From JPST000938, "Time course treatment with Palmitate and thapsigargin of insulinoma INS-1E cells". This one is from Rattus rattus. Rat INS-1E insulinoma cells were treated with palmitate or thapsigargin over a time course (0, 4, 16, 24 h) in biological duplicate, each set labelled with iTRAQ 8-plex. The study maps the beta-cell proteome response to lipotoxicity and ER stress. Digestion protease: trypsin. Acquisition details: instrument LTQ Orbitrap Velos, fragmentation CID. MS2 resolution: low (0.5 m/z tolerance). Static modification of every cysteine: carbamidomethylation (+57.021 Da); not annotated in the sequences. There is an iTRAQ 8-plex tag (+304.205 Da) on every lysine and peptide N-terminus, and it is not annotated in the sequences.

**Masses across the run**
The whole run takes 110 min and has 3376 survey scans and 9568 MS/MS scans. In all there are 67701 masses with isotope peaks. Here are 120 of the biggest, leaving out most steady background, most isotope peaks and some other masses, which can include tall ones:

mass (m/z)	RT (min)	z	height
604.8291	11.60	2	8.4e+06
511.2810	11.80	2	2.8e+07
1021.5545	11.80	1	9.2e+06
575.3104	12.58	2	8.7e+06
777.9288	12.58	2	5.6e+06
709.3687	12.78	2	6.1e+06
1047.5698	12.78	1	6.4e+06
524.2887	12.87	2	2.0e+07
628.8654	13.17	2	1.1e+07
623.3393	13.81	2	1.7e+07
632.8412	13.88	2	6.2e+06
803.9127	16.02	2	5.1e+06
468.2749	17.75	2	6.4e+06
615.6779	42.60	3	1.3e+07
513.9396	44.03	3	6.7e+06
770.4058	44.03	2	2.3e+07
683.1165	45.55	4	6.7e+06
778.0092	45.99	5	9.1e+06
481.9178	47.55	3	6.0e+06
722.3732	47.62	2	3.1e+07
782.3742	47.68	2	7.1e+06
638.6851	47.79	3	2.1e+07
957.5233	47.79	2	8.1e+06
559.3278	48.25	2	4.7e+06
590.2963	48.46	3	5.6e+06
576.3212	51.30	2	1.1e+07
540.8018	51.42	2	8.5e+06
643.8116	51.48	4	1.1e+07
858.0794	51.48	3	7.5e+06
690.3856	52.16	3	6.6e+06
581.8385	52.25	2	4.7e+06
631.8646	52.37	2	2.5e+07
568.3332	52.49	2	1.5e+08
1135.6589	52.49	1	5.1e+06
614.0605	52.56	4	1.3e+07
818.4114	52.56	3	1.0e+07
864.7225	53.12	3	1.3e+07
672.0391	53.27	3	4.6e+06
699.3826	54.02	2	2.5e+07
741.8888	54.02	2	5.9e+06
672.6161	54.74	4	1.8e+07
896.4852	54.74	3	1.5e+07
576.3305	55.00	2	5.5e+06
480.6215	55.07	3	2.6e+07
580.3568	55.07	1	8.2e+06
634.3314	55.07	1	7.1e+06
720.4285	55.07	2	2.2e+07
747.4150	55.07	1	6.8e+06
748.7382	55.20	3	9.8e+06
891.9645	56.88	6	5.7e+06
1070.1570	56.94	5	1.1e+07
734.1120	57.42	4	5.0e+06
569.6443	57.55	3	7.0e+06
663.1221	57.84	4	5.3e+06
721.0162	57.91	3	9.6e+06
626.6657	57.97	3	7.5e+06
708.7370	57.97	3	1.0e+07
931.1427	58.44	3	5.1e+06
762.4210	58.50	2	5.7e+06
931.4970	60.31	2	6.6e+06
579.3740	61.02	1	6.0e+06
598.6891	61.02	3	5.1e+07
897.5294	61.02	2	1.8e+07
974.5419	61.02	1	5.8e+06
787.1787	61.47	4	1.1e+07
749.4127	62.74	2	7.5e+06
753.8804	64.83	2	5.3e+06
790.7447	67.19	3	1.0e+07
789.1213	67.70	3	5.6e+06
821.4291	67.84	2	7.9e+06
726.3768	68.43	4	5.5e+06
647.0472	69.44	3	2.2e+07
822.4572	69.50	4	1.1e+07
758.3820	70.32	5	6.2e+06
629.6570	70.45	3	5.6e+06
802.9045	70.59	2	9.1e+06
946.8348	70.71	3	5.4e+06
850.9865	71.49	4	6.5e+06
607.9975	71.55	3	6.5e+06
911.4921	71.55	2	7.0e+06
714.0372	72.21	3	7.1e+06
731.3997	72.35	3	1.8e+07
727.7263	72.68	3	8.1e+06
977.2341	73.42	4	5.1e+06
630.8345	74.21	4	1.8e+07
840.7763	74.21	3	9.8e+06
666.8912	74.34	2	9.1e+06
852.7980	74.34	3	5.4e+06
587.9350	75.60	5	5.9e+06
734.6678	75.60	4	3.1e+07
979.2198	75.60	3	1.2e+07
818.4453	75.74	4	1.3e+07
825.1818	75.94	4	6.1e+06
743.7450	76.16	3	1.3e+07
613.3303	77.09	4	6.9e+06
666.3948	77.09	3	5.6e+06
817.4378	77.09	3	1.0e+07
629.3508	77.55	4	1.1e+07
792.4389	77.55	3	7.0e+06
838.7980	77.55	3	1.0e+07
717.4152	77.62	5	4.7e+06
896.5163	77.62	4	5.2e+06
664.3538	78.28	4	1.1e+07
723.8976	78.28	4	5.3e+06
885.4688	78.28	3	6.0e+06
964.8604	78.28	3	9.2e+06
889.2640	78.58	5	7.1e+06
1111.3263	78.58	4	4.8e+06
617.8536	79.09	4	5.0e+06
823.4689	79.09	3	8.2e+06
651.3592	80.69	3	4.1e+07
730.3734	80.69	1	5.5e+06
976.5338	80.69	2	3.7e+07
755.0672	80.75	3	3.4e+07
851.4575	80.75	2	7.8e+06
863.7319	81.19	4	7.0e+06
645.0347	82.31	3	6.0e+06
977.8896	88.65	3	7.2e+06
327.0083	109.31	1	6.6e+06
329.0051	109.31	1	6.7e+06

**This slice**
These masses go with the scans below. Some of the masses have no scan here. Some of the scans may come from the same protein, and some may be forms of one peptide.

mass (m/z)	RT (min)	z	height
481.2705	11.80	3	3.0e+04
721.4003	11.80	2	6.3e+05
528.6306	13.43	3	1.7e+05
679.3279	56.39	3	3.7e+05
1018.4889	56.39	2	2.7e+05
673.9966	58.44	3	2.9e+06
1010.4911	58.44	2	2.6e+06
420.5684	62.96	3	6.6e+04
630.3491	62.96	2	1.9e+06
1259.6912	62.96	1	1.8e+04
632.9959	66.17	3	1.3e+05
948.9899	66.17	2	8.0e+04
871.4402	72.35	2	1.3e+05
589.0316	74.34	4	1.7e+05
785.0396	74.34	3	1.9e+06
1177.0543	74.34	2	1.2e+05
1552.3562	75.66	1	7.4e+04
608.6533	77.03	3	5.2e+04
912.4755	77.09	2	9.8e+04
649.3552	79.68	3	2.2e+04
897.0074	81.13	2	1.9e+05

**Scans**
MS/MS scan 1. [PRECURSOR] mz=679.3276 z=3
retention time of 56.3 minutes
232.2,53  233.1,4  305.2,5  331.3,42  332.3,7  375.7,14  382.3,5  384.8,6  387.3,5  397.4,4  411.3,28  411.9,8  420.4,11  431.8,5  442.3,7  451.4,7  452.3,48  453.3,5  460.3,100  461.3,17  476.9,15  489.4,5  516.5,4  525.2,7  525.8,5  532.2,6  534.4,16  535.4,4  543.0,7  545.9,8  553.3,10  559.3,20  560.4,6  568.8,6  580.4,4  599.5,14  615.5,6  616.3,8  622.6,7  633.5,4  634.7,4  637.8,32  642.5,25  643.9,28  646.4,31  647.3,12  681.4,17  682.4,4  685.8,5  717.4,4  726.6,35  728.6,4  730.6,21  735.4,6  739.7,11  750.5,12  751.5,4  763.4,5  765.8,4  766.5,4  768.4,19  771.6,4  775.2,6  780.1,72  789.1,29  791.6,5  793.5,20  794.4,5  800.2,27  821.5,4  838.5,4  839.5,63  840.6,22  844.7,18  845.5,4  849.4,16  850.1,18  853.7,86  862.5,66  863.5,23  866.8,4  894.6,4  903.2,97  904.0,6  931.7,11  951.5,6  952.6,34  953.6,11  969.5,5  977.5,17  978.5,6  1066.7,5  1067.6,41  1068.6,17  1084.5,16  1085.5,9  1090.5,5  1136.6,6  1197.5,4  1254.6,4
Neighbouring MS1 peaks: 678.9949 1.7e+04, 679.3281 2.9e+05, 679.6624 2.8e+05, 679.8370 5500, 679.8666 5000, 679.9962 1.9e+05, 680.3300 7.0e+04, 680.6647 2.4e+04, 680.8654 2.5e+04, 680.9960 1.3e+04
Top candidate: FTQSALDCM(diox)SVEVGR
Conf.: fairly high, 90%
Source protein: Dynactin subunit 1 (Dctn1, P28023, Rattus norvegicus)
Assignments: 232.2 is y2; 331.3 is y3; 460.3 is y4; 559.3 is y5; 646.4 is y6; 969.5 is y8; 1084.5 is y9; 543.0 is y9 2+; 1197.5 is y10; 599.5 is y10 2+; 452.3 is b1; 553.3 is b2; 681.4 is b3; 768.4 is b4; 839.5 is b5; 420.4 is b5 2+; 952.6 is b6; 1067.6 is b7; 739.7 is b10 2+; 789.1 is b11 2+; 853.7 is b12 2+; 903.2 is b13 2+; 931.7 is b14 2+; 442.3 is y4-H2O; 750.5 is b4-H2O; 821.5 is b5-H2O; 730.6 is b10-H2O 2+; 780.1 is b11-H2O 2+; 844.7 is b12-H2O 2+; 534.4 is b7 2+ or y9-NH3 2+; 453.3 is b1 M+1; 461.3 is y4 M+1; 560.4 is y5 M+1; 647.3 is y6 M+1; 682.4 is b3 M+1; 840.6 is b5 M+1; 953.6 is b6 M+1; 1068.6 is b7 M+1; 1085.5 is y9 M+1

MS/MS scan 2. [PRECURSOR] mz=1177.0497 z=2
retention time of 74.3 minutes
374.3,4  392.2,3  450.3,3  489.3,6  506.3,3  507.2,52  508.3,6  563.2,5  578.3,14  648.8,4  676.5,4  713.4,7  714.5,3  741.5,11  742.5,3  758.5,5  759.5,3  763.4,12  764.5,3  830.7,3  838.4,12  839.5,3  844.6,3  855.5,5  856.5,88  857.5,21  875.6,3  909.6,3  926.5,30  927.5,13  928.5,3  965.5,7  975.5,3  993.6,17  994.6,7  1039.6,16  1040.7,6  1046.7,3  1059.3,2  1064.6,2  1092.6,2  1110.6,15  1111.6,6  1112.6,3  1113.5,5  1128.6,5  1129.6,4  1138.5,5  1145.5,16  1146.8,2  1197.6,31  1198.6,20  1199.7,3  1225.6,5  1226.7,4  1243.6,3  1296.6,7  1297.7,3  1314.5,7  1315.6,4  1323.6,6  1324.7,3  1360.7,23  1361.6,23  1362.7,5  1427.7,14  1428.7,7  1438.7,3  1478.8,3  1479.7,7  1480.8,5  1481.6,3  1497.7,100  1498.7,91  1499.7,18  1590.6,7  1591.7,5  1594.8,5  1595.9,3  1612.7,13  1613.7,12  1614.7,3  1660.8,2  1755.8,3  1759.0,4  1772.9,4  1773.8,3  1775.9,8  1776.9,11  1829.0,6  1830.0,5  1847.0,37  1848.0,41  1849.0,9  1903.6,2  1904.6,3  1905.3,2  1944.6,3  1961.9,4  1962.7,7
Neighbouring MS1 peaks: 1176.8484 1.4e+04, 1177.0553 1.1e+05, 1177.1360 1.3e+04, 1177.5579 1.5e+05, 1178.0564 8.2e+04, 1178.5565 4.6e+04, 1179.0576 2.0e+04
Top candidate: SDAYDHYSAIYSLLCDR
Conf.: high, 99%
Source protein: Serine/threonine-protein kinase SIK3 (Sik3, M0RD40, Rattus norvegicus)
Assignments: 450.3 is y3; 563.2 is y4; 676.5 is y5; 763.4 is y6; 926.5 is y7; 1039.6 is y8; 1110.6 is y9; 1197.6 is y10; 1360.7 is y11; 1497.7 is y12; 1612.7 is y13; 1775.9 is y14; 1847.0 is y15; 1961.9 is y16; 392.2 is b1; 507.2 is b2; 578.3 is b3; 741.5 is b4; 856.5 is b5; 993.6 is b6; 1243.6 is b8; 1314.5 is b9; 1427.7 is b10; 1590.6 is b11; 1092.6 is y9-H2O; 1479.7 is y12-H2O; 1594.8 is y13-H2O; 1829.0 is y15-H2O; 489.3 is b2-H2O; 838.4 is b5-H2O; 975.5 is b6-H2O; 1138.5 is b7-H2O; 1225.6 is b8-H2O; 1296.6 is b9-H2O; 1772.9 is b13-H2O; 713.4 is a4; 965.5 is a6; 1128.6 is a7; 508.3 is b2 M+1; 742.5 is b4 M+1; 764.5 is y6 M+1; 839.5 is b5-H2O M+1; 857.5 is b5 M+1; 927.5 is y7 M+1; 994.6 is b6 M+1; 1040.7 is y8 M+1; 1111.6 is y9 M+1; 1198.6 is y10 M+1; 1226.7 is b8-H2O M+1; 1297.7 is b9-H2O M+1; 1315.6 is b9 M+1; 1361.6 is y11 M+1; 1428.7 is b10 M+1; 1498.7 is y12 M+1; 1591.7 is b11 M+1; 1613.7 is y13 M+1; 1773.8 is b13-H2O M+1; 1830.0 is y15-H2O M+1; 1848.0 is y15 M+1

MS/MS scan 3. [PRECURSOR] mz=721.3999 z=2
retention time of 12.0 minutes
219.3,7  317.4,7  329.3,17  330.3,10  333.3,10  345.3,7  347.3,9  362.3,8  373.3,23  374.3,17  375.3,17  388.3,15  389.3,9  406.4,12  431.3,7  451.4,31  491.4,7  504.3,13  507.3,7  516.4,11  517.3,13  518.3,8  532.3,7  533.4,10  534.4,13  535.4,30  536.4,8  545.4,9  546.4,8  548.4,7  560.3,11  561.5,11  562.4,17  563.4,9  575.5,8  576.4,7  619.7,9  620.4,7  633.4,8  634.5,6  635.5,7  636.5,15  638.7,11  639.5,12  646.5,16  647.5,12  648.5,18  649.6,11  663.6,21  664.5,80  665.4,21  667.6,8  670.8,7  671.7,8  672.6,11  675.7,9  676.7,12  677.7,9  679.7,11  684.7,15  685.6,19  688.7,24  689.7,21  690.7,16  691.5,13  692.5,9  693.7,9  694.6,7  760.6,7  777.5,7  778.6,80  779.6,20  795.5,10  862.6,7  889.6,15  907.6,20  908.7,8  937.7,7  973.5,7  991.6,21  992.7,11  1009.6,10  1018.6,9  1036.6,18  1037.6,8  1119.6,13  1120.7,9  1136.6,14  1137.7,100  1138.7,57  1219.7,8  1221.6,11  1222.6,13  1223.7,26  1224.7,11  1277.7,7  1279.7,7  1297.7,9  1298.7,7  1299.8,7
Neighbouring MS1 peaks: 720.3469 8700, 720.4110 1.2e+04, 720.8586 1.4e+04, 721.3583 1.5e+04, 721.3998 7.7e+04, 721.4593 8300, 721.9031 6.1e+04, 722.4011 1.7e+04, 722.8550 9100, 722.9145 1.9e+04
Top candidate: TEEPTEK
Conf.: fairly high, 95%
Source protein: Unconventional myosin-Va (Myo5a, Q9QYF3, Rattus norvegicus)
Assignments: 451.4 is y1; 778.6 is y4; 907.6 is y5; 1036.6 is y6; 406.4 is b1; 535.4 is b2; 664.5 is b3; 862.6 is b5; 991.6 is b6; 562.4 is y2-H2O; 760.6 is y4-H2O; 889.6 is y5-H2O; 1018.6 is y6-H2O; 517.3 is b2-H2O; 646.5 is b3-H2O; 973.5 is b6-H2O; 507.3 is a2; 636.5 is a3; 536.4 is b2 M+1; 665.4 is b3 M+1; 779.6 is y4 M+1; 908.7 is y5 M+1; 992.7 is b6 M+1; 1037.6 is y6 M+1

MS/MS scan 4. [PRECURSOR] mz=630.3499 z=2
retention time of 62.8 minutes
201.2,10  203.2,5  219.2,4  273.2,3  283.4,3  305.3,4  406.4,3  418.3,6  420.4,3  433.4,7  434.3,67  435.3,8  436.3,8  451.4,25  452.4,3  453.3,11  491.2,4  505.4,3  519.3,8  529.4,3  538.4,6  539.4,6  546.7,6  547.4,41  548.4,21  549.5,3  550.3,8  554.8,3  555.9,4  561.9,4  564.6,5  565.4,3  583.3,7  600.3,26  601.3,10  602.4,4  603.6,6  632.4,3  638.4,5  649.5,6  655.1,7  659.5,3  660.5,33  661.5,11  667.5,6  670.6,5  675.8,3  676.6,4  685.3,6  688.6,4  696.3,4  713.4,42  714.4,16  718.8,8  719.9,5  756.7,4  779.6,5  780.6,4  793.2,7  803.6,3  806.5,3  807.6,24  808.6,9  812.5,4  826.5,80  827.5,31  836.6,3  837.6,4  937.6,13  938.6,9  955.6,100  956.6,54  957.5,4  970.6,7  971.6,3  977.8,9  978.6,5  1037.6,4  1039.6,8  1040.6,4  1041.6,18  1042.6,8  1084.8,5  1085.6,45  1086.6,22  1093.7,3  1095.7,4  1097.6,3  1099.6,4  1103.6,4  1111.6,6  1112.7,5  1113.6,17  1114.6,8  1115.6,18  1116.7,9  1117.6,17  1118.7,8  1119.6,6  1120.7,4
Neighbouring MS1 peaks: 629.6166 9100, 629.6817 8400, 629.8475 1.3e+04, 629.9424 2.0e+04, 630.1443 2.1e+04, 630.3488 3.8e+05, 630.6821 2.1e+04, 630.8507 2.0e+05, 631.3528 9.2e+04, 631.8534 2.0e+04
Top candidate: EILFYDR
Conf.: high, 99%
Source protein: tRNA (cytosine(34)-C(5))-methyltransferase (Nsun2, D4A3S8, Rattus norvegicus)
Assignments: 453.3 is y3; 600.3 is y4; 713.4 is y5; 826.5 is y6; 434.3 is b1; 547.4 is b2; 660.5 is b3; 807.6 is b4; 970.6 is b5; 1085.6 is b6; 273.2 is y2-NH3; 436.3 is y3-NH3; 583.3 is y4-NH3; 529.4 is b2-H2O; 406.4 is a1; 519.3 is a2; 779.6 is a4; 601.3 is y4 M+1; 661.5 is b3 M+1; 714.4 is y5 M+1; 808.6 is b4 M+1; 827.5 is y6 M+1; 971.6 is b5 M+1; 1086.6 is b6 M+1

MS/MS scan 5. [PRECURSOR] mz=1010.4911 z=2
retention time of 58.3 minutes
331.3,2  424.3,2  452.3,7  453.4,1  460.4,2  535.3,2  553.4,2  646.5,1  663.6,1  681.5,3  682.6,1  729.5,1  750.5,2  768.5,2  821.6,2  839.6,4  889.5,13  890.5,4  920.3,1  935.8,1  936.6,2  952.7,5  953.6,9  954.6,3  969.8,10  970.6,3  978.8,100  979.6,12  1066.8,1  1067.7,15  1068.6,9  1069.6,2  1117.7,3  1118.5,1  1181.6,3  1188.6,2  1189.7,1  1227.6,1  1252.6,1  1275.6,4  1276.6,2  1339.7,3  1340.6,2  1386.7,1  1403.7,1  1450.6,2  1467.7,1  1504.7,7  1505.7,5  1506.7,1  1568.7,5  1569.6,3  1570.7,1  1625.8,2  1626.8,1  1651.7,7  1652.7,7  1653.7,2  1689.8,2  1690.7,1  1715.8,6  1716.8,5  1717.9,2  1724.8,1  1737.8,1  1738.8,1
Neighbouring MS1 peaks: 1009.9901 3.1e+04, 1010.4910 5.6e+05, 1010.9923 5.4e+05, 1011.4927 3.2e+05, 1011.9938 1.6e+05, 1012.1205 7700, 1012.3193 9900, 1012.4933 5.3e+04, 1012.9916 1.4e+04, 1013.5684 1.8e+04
Against scan 1, the neutral mass is about 15.99 Da lighter. Recurring here: that scan's b3, b4, b5, b6, b7, y3, y4 and y6. Moved by the same mass: scan 1's y8 to 953.6, y10 to 1181.6.
Top candidate: FTQSALDCM(ox)SVEVGR
Conf.: high, 99%
Source protein: Dynactin subunit 1 (Dctn1, P28023, Rattus norvegicus)
Assignments: 331.3 is y3; 460.4 is y4; 646.5 is y6; 953.6 is y8; 1181.6 is y10; 1339.7 is y12; 1568.7 is y14; 452.3 is b1; 681.5 is b3; 768.5 is b4; 839.6 is b5; 952.7 is b6; 1067.7 is b7; 453.4 is b1 M+1; 682.6 is b3 M+1; 954.6 is y8 M+1; 1340.6 is y12 M+1; 1569.6 is y14 M+1

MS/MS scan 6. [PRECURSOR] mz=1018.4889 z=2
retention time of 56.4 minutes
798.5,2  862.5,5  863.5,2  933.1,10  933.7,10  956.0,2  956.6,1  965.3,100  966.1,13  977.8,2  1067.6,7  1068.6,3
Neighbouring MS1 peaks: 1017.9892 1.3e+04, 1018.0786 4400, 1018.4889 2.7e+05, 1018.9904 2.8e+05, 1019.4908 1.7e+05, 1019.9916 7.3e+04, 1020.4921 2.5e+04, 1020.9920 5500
Top candidate: FTQSALDCM(diox)SVEVGR
Conf.: very low, 35%
Source protein: Dynactin subunit 1 (Dctn1, P28023, Rattus norvegicus), if the peptide is right
Assignments: 1067.6 is b7; 1068.6 is b7 M+1

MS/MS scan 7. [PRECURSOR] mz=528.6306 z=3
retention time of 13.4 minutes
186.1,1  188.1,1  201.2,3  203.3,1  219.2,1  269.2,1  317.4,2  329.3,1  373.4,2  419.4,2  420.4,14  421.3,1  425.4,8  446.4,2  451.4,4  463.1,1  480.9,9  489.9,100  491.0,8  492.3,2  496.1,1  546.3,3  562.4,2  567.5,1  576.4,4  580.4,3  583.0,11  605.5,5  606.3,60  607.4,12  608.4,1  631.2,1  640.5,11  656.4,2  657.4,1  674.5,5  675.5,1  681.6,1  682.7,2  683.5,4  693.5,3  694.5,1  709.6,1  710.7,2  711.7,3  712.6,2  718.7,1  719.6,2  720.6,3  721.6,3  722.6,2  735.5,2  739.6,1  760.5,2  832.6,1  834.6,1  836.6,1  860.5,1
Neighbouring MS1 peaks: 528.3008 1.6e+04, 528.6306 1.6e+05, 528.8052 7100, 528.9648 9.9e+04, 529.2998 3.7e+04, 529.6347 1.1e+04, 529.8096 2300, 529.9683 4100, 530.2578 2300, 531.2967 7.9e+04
Top candidate: DADERIEK
Conf.: high, 99%
Source protein: Dynactin subunit 1 (Dctn1, P28023, Rattus norvegicus)
Assignments: 451.4 is y1; 580.4 is y2; 693.5 is y3; 425.4 is y4 2+; 489.9 is y5 2+; 583.0 is y7 2+; 420.4 is b1; 606.3 is b3; 480.9 is y5-H2O 2+; 421.3 is b1 M+1; 607.4 is b3 M+1; 694.5 is y3 M+1

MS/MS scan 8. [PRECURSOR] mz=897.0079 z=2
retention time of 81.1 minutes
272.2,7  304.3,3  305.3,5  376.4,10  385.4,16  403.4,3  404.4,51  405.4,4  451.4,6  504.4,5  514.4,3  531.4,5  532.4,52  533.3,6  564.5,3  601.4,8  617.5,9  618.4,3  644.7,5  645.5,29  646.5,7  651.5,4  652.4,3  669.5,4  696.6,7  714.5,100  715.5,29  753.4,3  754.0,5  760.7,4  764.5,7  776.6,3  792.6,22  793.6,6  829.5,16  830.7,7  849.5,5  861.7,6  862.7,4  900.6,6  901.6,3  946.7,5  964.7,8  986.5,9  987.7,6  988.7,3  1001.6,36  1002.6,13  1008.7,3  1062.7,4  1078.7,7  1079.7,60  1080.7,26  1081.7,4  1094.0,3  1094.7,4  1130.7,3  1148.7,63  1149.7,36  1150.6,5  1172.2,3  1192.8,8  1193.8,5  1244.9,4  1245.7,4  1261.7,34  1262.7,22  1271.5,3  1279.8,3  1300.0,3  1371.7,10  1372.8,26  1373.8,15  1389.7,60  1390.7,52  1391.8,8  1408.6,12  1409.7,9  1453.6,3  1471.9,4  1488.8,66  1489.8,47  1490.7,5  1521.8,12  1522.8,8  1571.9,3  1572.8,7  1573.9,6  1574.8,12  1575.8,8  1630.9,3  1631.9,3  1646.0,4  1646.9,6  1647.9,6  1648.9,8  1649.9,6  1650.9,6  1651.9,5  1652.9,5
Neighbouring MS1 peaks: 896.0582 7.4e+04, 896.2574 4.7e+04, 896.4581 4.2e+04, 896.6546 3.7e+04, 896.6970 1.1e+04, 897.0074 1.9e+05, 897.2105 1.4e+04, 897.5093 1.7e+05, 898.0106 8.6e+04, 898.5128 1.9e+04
Top candidate: VQIFTADLSEIPR
Conf.: high, 99%
Source protein: Histone-lysine N-methyltransferase, H3 lysine-36 specific (Nsd1, A0A8I6AMN8, Rattus norvegicus)
Assignments: 272.2 is y2; 385.4 is y3; 601.4 is y5; 714.5 is y6; 829.5 is y7; 900.6 is y8; 1001.6 is y9; 1148.7 is y10; 1261.7 is y11; 1389.7 is y12; 404.4 is b1; 532.4 is b2; 645.5 is b3; 792.6 is b4; 964.7 is b6; 1079.7 is b7; 1192.8 is b8; 1279.8 is b9; 1521.8 is b11; 1130.7 is y10-H2O; 1371.7 is y12-H2O; 1372.8 is y12-NH3; 946.7 is b6-H2O; 1062.7 is b7-NH3; 376.4 is a1; 504.4 is a2; 617.5 is a3; 764.5 is a4; 405.4 is b1 M+1; 533.3 is b2 M+1; 646.5 is b3 M+1; 715.5 is y6 M+1; 793.6 is b4 M+1; 830.7 is y7 M+1; 901.6 is y8 M+1; 1002.6 is y9 M+1; 1080.7 is b7 M+1; 1149.7 is y10 M+1; 1193.8 is b8 M+1; 1373.8 is y12-NH3 M+1; 1390.7 is y12 M+1; 1522.8 is b11 M+1

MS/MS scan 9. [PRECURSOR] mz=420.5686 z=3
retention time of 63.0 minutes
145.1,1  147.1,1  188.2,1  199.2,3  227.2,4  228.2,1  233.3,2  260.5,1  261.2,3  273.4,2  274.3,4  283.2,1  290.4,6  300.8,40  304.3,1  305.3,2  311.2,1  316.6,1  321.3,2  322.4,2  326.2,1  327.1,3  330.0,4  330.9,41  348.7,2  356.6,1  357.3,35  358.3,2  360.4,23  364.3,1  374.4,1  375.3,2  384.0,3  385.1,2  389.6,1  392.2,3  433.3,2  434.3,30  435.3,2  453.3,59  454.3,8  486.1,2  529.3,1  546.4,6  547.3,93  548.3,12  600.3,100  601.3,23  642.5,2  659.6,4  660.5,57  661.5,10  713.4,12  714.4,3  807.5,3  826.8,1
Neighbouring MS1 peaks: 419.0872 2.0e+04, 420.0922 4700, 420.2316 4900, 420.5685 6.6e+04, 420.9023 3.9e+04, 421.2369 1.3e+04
The same neutral mass as scan 4, at another charge and at about the same time. Recurring here: that scan's b1, b2, b3, b4, y3, y4 and y5.
Top candidate: EILFYDR
Conf.: high, 98%
Source protein: tRNA (cytosine(34)-C(5))-methyltransferase (Nsun2, D4A3S8, Rattus norvegicus)
Assignments: 453.3 is y3; 227.2 is y3 2+; 600.3 is y4; 300.8 is y4 2+; 713.4 is y5; 357.3 is y5 2+; 434.3 is b1; 547.3 is b2; 660.5 is b3; 330.9 is b3 2+; 807.5 is b4; 642.5 is b3-H2O; 454.3 is y3 M+1; 548.3 is b2 M+1; 601.3 is y4 M+1; 661.5 is b3 M+1; 714.4 is y5 M+1

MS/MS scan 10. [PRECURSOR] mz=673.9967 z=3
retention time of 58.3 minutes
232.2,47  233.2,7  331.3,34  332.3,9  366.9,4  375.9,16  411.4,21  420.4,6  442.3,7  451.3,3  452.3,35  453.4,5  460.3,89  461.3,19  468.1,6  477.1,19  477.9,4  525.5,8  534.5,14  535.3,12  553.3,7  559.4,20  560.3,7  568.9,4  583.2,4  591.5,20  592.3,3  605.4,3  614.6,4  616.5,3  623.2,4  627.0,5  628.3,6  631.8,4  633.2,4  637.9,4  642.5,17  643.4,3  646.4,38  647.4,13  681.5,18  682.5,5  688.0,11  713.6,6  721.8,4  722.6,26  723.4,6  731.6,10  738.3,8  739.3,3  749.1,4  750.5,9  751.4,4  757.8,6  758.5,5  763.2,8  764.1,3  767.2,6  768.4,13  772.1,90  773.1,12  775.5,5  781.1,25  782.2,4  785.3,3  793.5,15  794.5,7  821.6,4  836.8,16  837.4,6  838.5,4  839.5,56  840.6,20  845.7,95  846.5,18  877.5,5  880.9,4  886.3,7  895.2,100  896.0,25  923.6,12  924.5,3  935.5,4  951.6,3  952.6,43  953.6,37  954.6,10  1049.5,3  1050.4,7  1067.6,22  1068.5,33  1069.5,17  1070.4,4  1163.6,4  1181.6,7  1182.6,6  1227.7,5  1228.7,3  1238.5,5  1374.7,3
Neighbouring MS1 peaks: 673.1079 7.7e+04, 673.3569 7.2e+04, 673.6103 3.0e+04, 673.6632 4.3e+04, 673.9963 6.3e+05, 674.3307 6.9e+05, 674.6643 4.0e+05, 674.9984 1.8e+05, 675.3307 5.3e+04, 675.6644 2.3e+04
The same neutral mass as scan 5, at another charge and at about the same time. Shared peaks include scan 5's b4, b5, b6, b7, y3, y4, y6 and y10.
Top candidate: FTQSALDCM(ox)SVEVGR
Conf.: high, 99%
Source protein: Dynactin subunit 1 (Dctn1, P28023, Rattus norvegicus)
Assignments: 232.2 is y2; 331.3 is y3; 460.3 is y4; 559.4 is y5; 646.4 is y6; 793.5 is y7; 1068.5 is y9; 1181.6 is y10; 591.5 is y10 2+; 627.0 is y11 2+; 452.3 is b1; 553.3 is b2; 681.5 is b3; 768.4 is b4; 839.5 is b5; 952.6 is b6; 1067.6 is b7; 534.5 is b7 2+; 1227.7 is b8; 1374.7 is b9; 688.0 is b9 2+; 731.6 is b10 2+; 781.1 is b11 2+; 845.7 is b12 2+; 895.2 is b13 2+; 923.6 is b14 2+; 442.3 is y4-H2O; 1163.6 is y10-H2O; 750.5 is b4-H2O; 821.6 is b5-H2O; 722.6 is b10-H2O 2+; 772.1 is b11-H2O 2+; 477.1 is y8 2+ or b6 2+; 453.4 is b1 M+1; 461.3 is y4 M+1; 560.3 is y5 M+1; 647.4 is y6 M+1; 682.5 is b3 M+1; 794.5 is y7 M+1; 840.6 is b5 M+1; 1069.5 is y9 M+1; 1182.6 is y10 M+1; 1228.7 is b8 M+1

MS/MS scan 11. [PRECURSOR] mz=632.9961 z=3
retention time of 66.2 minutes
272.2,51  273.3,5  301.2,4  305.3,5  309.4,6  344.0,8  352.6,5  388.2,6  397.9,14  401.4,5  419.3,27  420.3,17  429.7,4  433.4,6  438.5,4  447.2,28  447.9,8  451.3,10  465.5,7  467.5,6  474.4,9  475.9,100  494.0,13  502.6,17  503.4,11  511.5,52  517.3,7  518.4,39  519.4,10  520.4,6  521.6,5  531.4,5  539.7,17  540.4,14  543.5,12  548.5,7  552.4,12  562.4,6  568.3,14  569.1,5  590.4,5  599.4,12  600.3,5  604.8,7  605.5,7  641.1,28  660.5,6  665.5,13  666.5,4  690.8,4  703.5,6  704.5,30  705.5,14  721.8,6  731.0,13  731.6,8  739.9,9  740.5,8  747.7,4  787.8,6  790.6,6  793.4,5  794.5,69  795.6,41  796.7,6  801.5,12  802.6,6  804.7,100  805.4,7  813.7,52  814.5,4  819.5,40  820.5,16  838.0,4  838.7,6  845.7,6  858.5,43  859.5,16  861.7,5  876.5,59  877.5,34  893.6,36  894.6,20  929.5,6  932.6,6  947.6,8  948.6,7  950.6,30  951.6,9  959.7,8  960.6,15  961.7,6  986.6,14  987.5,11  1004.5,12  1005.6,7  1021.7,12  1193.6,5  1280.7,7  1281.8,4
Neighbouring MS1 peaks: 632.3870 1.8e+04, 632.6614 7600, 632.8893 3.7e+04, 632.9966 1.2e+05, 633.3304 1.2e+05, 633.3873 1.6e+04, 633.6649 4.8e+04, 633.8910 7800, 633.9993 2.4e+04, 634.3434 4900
Top candidate: NVFEVGAGDSPTFPR
Conf.: high, 99%
Source protein: Mitogen-activated protein kinase kinase kinase 11 (Map3k11, Q66HA1, Rattus norvegicus)
Assignments: 272.2 is y2; 704.5 is y6; 819.5 is y7; 876.5 is y8; 947.6 is y9; 474.4 is y9 2+; 1004.5 is y10; 552.4 is y11 2+; 518.4 is b2; 665.5 is b3; 794.5 is b4; 397.9 is b4 2+; 893.6 is b5; 950.6 is b6; 475.9 is b6 2+; 1021.7 is b7; 511.5 is b7 2+; 1193.6 is b9; 1280.7 is b10; 641.1 is b10 2+; 813.7 is b13 2+; 599.4 is y5-H2O; 801.5 is y7-H2O; 929.5 is y9-H2O; 986.6 is y10-H2O; 494.0 is y10-H2O 2+; 543.5 is y11-H2O 2+; 932.6 is b6-H2O; 804.7 is b13-H2O 2+; 419.3 is y3 or b1; 502.6 is b7-H2O 2+ or y10 2+; 731.0 is b12-H2O 2+ or y14-H2O 2+; 739.9 is y14 2+ or b12 2+; 519.4 is b2 M+1; 600.3 is y5-H2O M+1; 666.5 is b3 M+1; 705.5 is y6 M+1; 795.6 is b4 M+1; 802.6 is y7-H2O M+1; 820.5 is y7 M+1; 877.5 is y8 M+1; 894.6 is b5 M+1; 951.6 is b6 M+1; 987.5 is y10-H2O M+1; 1005.6 is y10 M+1; 1281.8 is b10 M+1

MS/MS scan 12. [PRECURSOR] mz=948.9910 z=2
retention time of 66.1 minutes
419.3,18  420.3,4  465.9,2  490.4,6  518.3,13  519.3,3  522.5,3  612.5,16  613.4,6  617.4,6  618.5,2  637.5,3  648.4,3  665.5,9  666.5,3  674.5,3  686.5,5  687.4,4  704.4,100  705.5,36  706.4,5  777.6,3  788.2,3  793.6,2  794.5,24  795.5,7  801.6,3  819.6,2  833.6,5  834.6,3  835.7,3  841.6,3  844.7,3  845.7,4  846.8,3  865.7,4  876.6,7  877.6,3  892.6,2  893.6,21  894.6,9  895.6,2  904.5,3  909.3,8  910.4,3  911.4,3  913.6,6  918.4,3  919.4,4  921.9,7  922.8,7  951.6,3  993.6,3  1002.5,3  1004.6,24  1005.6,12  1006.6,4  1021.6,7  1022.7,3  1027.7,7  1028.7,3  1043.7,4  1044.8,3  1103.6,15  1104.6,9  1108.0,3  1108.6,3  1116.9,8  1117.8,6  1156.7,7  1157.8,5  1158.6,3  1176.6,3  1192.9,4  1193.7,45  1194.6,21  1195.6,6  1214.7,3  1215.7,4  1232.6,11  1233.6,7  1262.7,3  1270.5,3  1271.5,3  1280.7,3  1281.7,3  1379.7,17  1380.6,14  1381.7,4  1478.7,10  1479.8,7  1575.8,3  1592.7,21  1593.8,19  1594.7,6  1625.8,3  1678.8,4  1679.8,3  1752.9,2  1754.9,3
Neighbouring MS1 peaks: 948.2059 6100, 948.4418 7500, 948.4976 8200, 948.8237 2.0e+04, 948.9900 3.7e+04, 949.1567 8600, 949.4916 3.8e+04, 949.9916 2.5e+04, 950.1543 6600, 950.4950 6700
The same neutral mass as scan 11, in a different charge state and at about the same time. Recurring here: that scan's b3, b4, b5, b7, b9, b10, y6 and y10.
Top candidate: NVFEVGAGDSPTFPR
Conf.: high, 99%
Source protein: Mitogen-activated protein kinase kinase kinase 11 (Map3k11, Q66HA1, Rattus norvegicus)
Assignments: 617.4 is y5; 704.4 is y6; 1004.6 is y10; 1103.6 is y11; 1232.6 is y12; 1379.7 is y13; 518.3 is b2; 665.5 is b3; 794.5 is b4; 893.6 is b5; 1021.6 is b7; 1193.7 is b9; 1280.7 is b10; 1625.8 is b13; 686.5 is y6-H2O; 1214.7 is y12-H2O; 1215.7 is y12-NH3; 648.4 is b3-NH3; 777.6 is b4-NH3; 1176.6 is b9-NH3; 1262.7 is b10-H2O; 490.4 is a2; 637.5 is a3; 993.6 is a7; 419.3 is y3 or b1; 1478.7 is y14 or b12; 519.3 is b2 M+1; 618.5 is y5 M+1; 666.5 is b3 M+1; 705.5 is y6 M+1; 795.5 is b4 M+1; 894.6 is b5 M+1; 1005.6 is y10 M+1; 1022.7 is b7 M+1; 1104.6 is y11 M+1; 1194.6 is b9 M+1; 1233.6 is y12 M+1; 1281.7 is b10 M+1; 1380.6 is y13 M+1

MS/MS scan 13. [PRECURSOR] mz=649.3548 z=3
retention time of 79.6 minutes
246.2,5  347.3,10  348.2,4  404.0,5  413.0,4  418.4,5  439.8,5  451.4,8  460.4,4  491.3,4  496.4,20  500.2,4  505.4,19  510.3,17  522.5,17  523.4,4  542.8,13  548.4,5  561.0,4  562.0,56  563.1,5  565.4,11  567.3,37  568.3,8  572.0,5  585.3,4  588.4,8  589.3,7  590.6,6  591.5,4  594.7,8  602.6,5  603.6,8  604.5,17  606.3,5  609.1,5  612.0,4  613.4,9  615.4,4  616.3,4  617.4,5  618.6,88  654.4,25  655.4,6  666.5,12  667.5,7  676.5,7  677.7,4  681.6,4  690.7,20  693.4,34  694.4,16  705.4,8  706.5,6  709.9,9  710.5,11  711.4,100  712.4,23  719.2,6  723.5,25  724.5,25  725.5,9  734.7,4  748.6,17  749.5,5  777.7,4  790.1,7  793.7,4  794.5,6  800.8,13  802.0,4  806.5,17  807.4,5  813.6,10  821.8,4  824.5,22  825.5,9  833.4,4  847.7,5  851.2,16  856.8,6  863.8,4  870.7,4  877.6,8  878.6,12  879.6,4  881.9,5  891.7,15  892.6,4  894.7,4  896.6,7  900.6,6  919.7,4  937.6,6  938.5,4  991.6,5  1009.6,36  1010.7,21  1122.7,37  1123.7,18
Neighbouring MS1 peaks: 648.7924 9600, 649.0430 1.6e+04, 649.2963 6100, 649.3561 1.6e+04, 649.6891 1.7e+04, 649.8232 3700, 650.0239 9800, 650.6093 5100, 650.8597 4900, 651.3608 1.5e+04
Top candidate: LFDESILIGSGYTAR
Conf.: high, 99%
Source protein: Transformation/transcription domain-associated protein (Trrap, A0ABK0M266, Rattus norvegicus)
Assignments: 246.2 is y2; 347.3 is y3; 510.3 is y4; 567.3 is y5; 654.4 is y6; 711.4 is y7; 824.5 is y8; 937.6 is y9; 418.4 is b1; 565.4 is b2; 896.6 is b5; 1009.6 is b6; 505.4 is b6 2+; 1122.7 is b7; 562.0 is b7 2+; 618.6 is b8 2+; 690.7 is b10 2+; 800.8 is b12 2+; 851.2 is b13 2+; 806.5 is y8-H2O; 991.6 is b6-H2O; 709.9 is b11-H2O 2+; 568.3 is y5 M+1; 655.4 is y6 M+1; 712.4 is y7 M+1; 825.5 is y8 M+1; 938.5 is y9 M+1; 1010.7 is b6 M+1; 1123.7 is b7 M+1

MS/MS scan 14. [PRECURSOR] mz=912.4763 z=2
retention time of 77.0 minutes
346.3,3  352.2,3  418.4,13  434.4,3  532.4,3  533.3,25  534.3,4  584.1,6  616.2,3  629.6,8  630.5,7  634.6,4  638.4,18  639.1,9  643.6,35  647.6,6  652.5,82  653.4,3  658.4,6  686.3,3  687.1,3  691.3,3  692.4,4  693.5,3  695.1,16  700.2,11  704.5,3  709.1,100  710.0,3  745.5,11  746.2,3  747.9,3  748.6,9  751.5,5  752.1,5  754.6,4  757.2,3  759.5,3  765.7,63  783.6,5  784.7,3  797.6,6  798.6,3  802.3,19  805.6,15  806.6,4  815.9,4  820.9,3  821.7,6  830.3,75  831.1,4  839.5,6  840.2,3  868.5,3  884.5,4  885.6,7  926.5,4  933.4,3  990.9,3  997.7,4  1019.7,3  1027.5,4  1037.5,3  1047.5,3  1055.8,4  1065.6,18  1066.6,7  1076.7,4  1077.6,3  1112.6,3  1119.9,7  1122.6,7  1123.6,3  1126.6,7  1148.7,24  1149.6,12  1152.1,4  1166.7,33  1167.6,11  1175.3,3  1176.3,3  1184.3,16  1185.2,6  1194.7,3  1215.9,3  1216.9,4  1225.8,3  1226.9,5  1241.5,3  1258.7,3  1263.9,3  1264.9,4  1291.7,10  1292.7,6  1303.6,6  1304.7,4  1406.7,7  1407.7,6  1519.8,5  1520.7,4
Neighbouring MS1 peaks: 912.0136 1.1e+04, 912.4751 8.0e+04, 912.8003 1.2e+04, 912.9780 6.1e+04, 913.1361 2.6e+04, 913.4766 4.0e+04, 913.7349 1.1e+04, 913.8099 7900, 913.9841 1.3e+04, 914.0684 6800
Top candidate: LDTNGPYTHLIEF
Conf.: high, 99%
Source protein: D-aminoacyl-tRNA deacylase 2 (Dtd2, A6HBI1, Rattus norvegicus)
Assignments: 658.4 is y5; 759.5 is y6; 1019.7 is y8; 1076.7 is y9; 1291.7 is y11; 1406.7 is y12; 418.4 is b1; 533.3 is b2; 748.6 is b4; 805.6 is b5; 1065.6 is b7; 1166.7 is b8; 652.5 is b9 2+; 709.1 is b10 2+; 765.7 is b11 2+; 830.3 is b12 2+; 695.1 is y12-H2O 2+; 884.5 is b6-H2O; 885.6 is b6-NH3; 1047.5 is b7-H2O; 1148.7 is b8-H2O; 643.6 is b9-H2O 2+; 534.3 is b2 M+1; 806.6 is b5 M+1; 1066.6 is b7 M+1; 1077.6 is y9 M+1; 1167.6 is b8 M+1; 1292.7 is y11 M+1; 1407.7 is y12 M+1

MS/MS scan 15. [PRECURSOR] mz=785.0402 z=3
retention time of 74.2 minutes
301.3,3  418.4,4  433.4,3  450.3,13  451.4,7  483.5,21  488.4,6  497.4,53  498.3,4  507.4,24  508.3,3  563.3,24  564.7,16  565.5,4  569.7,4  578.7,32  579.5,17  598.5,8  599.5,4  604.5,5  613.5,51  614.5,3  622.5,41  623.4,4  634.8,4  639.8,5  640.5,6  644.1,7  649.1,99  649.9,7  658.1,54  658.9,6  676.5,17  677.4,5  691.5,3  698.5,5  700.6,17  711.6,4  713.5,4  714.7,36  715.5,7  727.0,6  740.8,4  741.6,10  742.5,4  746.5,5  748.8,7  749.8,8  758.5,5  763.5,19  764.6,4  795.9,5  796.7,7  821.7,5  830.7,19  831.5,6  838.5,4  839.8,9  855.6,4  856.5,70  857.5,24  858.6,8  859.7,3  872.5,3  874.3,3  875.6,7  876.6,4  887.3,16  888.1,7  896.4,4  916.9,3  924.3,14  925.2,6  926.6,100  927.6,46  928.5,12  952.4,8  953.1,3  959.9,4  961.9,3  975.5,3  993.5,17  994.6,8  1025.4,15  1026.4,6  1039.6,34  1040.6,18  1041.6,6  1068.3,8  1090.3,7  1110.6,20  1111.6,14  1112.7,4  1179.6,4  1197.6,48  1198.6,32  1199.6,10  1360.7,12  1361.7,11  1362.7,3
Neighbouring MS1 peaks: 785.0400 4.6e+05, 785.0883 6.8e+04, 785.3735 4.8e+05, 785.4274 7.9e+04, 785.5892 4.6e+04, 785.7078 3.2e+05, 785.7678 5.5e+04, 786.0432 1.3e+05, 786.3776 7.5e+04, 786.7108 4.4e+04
Same neutral mass as scan 2, in a different charge state and at about the same time. The peaks in common include scan 2's y4, y5, y6, y7, y8, y9, y10 and y11.
Top candidate: SDAYDHYSAIYSLLCDR
Conf.: high, 99%
Source protein: Serine/threonine-protein kinase SIK3 (Sik3, M0RD40, Rattus norvegicus)
Assignments: 450.3 is y3; 563.3 is y4; 676.5 is y5; 763.5 is y6; 926.6 is y7; 1039.6 is y8; 1110.6 is y9; 1197.6 is y10; 1360.7 is y11; 749.8 is y12 2+; 924.3 is y15 2+; 507.4 is b2; 741.6 is b4; 856.5 is b5; 993.5 is b6; 497.4 is b6 2+; 578.7 is b7 2+; 622.5 is b8 2+; 658.1 is b9 2+; 714.7 is b10 2+; 795.9 is b11 2+; 839.8 is b12 2+; 1090.3 is b16 2+; 746.5 is y6-NH3; 1179.6 is y10-H2O; 838.5 is b5-H2O; 975.5 is b6-H2O; 613.5 is b8-H2O 2+; 830.7 is b12-H2O 2+; 887.3 is b13-H2O 2+; 649.1 is b9-H2O 2+ or y16-H2O 3+; 508.3 is b2 M+1; 677.4 is y5 M+1; 742.5 is b4 M+1; 764.6 is y6 M+1; 857.5 is b5 M+1; 927.6 is y7 M+1; 994.6 is b6 M+1; 1040.6 is y8 M+1; 1111.6 is y9 M+1; 1198.6 is y10 M+1; 1361.7 is y11 M+1

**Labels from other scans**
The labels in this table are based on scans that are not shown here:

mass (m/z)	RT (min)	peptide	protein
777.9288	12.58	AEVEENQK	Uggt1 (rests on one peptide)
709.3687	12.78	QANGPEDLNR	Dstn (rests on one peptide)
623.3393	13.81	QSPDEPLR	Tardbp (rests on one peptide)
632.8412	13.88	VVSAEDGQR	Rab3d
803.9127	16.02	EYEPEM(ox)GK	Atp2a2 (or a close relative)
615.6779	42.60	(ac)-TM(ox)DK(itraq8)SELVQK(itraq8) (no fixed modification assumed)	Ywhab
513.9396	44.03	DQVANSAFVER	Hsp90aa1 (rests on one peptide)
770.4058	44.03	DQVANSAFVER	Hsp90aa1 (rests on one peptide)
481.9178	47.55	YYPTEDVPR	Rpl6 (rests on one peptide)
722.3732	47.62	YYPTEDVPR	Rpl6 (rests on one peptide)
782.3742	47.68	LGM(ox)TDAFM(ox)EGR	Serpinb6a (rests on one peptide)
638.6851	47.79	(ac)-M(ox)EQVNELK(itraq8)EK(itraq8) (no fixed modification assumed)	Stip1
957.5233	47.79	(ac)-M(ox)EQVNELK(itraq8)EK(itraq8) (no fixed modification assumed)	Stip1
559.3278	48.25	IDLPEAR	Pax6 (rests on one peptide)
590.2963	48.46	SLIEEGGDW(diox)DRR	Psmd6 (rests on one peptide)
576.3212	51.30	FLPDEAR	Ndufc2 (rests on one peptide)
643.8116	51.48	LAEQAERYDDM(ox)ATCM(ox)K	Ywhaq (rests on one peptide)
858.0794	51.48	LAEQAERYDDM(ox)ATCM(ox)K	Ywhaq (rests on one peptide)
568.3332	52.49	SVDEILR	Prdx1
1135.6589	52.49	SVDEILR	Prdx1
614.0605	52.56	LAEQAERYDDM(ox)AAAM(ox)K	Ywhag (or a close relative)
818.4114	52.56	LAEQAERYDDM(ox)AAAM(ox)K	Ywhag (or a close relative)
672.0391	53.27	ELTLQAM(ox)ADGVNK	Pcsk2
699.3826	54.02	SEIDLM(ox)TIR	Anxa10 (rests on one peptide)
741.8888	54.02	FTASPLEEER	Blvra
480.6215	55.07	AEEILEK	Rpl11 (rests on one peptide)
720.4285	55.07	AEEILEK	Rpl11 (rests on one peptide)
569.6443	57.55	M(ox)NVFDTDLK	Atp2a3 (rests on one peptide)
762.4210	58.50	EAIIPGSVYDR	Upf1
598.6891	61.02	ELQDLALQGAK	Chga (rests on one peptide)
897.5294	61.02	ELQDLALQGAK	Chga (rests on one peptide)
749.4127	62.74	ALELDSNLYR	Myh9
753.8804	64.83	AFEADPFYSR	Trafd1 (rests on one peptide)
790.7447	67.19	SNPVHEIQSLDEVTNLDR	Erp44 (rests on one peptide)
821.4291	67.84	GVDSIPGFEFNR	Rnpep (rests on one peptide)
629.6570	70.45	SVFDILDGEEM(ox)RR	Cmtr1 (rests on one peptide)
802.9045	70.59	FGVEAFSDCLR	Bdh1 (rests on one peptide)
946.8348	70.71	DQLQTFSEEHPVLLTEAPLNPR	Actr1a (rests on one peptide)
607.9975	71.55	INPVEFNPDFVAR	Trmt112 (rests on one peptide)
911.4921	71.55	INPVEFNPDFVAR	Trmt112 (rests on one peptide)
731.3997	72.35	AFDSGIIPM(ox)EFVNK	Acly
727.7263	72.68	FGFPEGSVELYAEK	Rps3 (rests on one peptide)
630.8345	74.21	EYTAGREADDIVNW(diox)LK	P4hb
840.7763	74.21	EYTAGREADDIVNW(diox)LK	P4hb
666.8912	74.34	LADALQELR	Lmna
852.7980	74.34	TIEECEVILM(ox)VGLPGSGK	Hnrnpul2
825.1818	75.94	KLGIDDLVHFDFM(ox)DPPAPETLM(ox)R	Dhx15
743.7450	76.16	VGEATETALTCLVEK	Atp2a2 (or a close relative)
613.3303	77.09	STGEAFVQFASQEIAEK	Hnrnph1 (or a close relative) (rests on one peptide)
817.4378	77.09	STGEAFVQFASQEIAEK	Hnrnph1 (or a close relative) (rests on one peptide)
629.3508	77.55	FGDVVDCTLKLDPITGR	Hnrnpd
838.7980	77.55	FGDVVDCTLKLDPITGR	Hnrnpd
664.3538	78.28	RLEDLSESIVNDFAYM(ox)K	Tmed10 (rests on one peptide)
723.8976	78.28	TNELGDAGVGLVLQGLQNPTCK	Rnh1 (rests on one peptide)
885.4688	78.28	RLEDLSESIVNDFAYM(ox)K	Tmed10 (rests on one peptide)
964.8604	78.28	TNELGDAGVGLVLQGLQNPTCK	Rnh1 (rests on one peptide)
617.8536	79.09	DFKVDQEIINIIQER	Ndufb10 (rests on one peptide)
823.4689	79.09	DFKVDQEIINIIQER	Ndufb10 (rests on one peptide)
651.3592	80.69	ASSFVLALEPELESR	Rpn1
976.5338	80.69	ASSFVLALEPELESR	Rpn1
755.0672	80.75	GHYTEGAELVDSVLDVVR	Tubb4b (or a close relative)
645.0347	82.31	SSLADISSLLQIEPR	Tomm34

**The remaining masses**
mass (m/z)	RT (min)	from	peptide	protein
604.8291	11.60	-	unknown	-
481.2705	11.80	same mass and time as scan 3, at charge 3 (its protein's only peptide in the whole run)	TEEPTEK	Myo5a (rests on one peptide)
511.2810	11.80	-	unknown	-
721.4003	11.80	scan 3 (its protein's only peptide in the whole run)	TEEPTEK	Myo5a (rests on one peptide)
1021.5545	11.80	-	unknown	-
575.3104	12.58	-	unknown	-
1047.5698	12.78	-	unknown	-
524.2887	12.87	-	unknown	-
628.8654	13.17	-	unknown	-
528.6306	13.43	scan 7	DADERIEK	Dctn1
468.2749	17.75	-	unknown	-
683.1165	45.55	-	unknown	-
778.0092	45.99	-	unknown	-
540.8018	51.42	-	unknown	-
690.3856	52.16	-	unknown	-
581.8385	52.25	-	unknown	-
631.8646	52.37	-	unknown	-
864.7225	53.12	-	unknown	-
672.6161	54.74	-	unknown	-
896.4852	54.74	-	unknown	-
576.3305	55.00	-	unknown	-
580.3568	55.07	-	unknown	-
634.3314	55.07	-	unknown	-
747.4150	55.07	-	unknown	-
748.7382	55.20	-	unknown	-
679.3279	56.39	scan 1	FTQSALDCM(diox)SVEVGR	Dctn1
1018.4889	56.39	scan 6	FTQSALDCM(diox)SVEVGR (only a guess)	Dctn1, if the peptide is right
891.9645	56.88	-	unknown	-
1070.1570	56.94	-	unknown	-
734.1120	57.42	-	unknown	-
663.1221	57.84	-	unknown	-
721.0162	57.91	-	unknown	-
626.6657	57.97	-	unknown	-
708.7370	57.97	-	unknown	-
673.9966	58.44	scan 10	FTQSALDCM(ox)SVEVGR	Dctn1
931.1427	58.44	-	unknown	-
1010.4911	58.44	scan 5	FTQSALDCM(ox)SVEVGR	Dctn1
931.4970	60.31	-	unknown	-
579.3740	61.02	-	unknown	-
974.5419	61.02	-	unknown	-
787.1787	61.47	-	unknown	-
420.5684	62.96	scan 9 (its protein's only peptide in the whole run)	EILFYDR	Nsun2 (rests on one peptide)
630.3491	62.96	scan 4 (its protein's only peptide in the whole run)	EILFYDR	Nsun2 (rests on one peptide)
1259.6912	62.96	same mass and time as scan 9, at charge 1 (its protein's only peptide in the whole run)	EILFYDR	Nsun2 (rests on one peptide)
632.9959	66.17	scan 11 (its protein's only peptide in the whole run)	NVFEVGAGDSPTFPR	Map3k11 (rests on one peptide)
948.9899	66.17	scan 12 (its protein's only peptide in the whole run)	NVFEVGAGDSPTFPR	Map3k11 (rests on one peptide)
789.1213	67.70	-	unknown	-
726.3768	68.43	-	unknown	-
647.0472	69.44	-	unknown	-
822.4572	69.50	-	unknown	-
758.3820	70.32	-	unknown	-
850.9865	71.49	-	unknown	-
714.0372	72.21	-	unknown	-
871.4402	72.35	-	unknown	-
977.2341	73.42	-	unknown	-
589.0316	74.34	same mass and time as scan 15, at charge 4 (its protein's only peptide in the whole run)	SDAYDHYSAIYSLLCDR	Sik3 (rests on one peptide)
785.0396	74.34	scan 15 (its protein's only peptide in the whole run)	SDAYDHYSAIYSLLCDR	Sik3 (rests on one peptide)
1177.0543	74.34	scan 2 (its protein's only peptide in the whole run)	SDAYDHYSAIYSLLCDR	Sik3 (rests on one peptide)
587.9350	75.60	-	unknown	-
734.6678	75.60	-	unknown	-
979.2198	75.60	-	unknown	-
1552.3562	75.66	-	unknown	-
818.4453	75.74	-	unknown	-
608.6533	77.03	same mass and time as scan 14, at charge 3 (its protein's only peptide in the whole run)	LDTNGPYTHLIEF	Dtd2 (rests on one peptide)
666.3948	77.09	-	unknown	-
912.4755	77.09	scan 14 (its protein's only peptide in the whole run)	LDTNGPYTHLIEF	Dtd2 (rests on one peptide)
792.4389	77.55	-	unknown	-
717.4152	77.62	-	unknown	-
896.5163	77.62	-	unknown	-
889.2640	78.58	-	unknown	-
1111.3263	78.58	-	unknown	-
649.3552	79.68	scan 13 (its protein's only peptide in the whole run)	LFDESILIGSGYTAR	Trrap (rests on one peptide)
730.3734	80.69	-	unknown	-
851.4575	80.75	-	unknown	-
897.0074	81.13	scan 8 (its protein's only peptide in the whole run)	VQIFTADLSEIPR	Nsd1 (rests on one peptide)
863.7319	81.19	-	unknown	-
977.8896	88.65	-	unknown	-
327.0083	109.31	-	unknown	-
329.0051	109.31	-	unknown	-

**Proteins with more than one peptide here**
- Scans 1, 5, 7 and 10: 2 peptides of Dynactin subunit 1 (Dctn1, P28023, Rattus norvegicus). These scans cover residues 751-765 and 985-992 of its 1280 residues. Scan 6 may belong here too.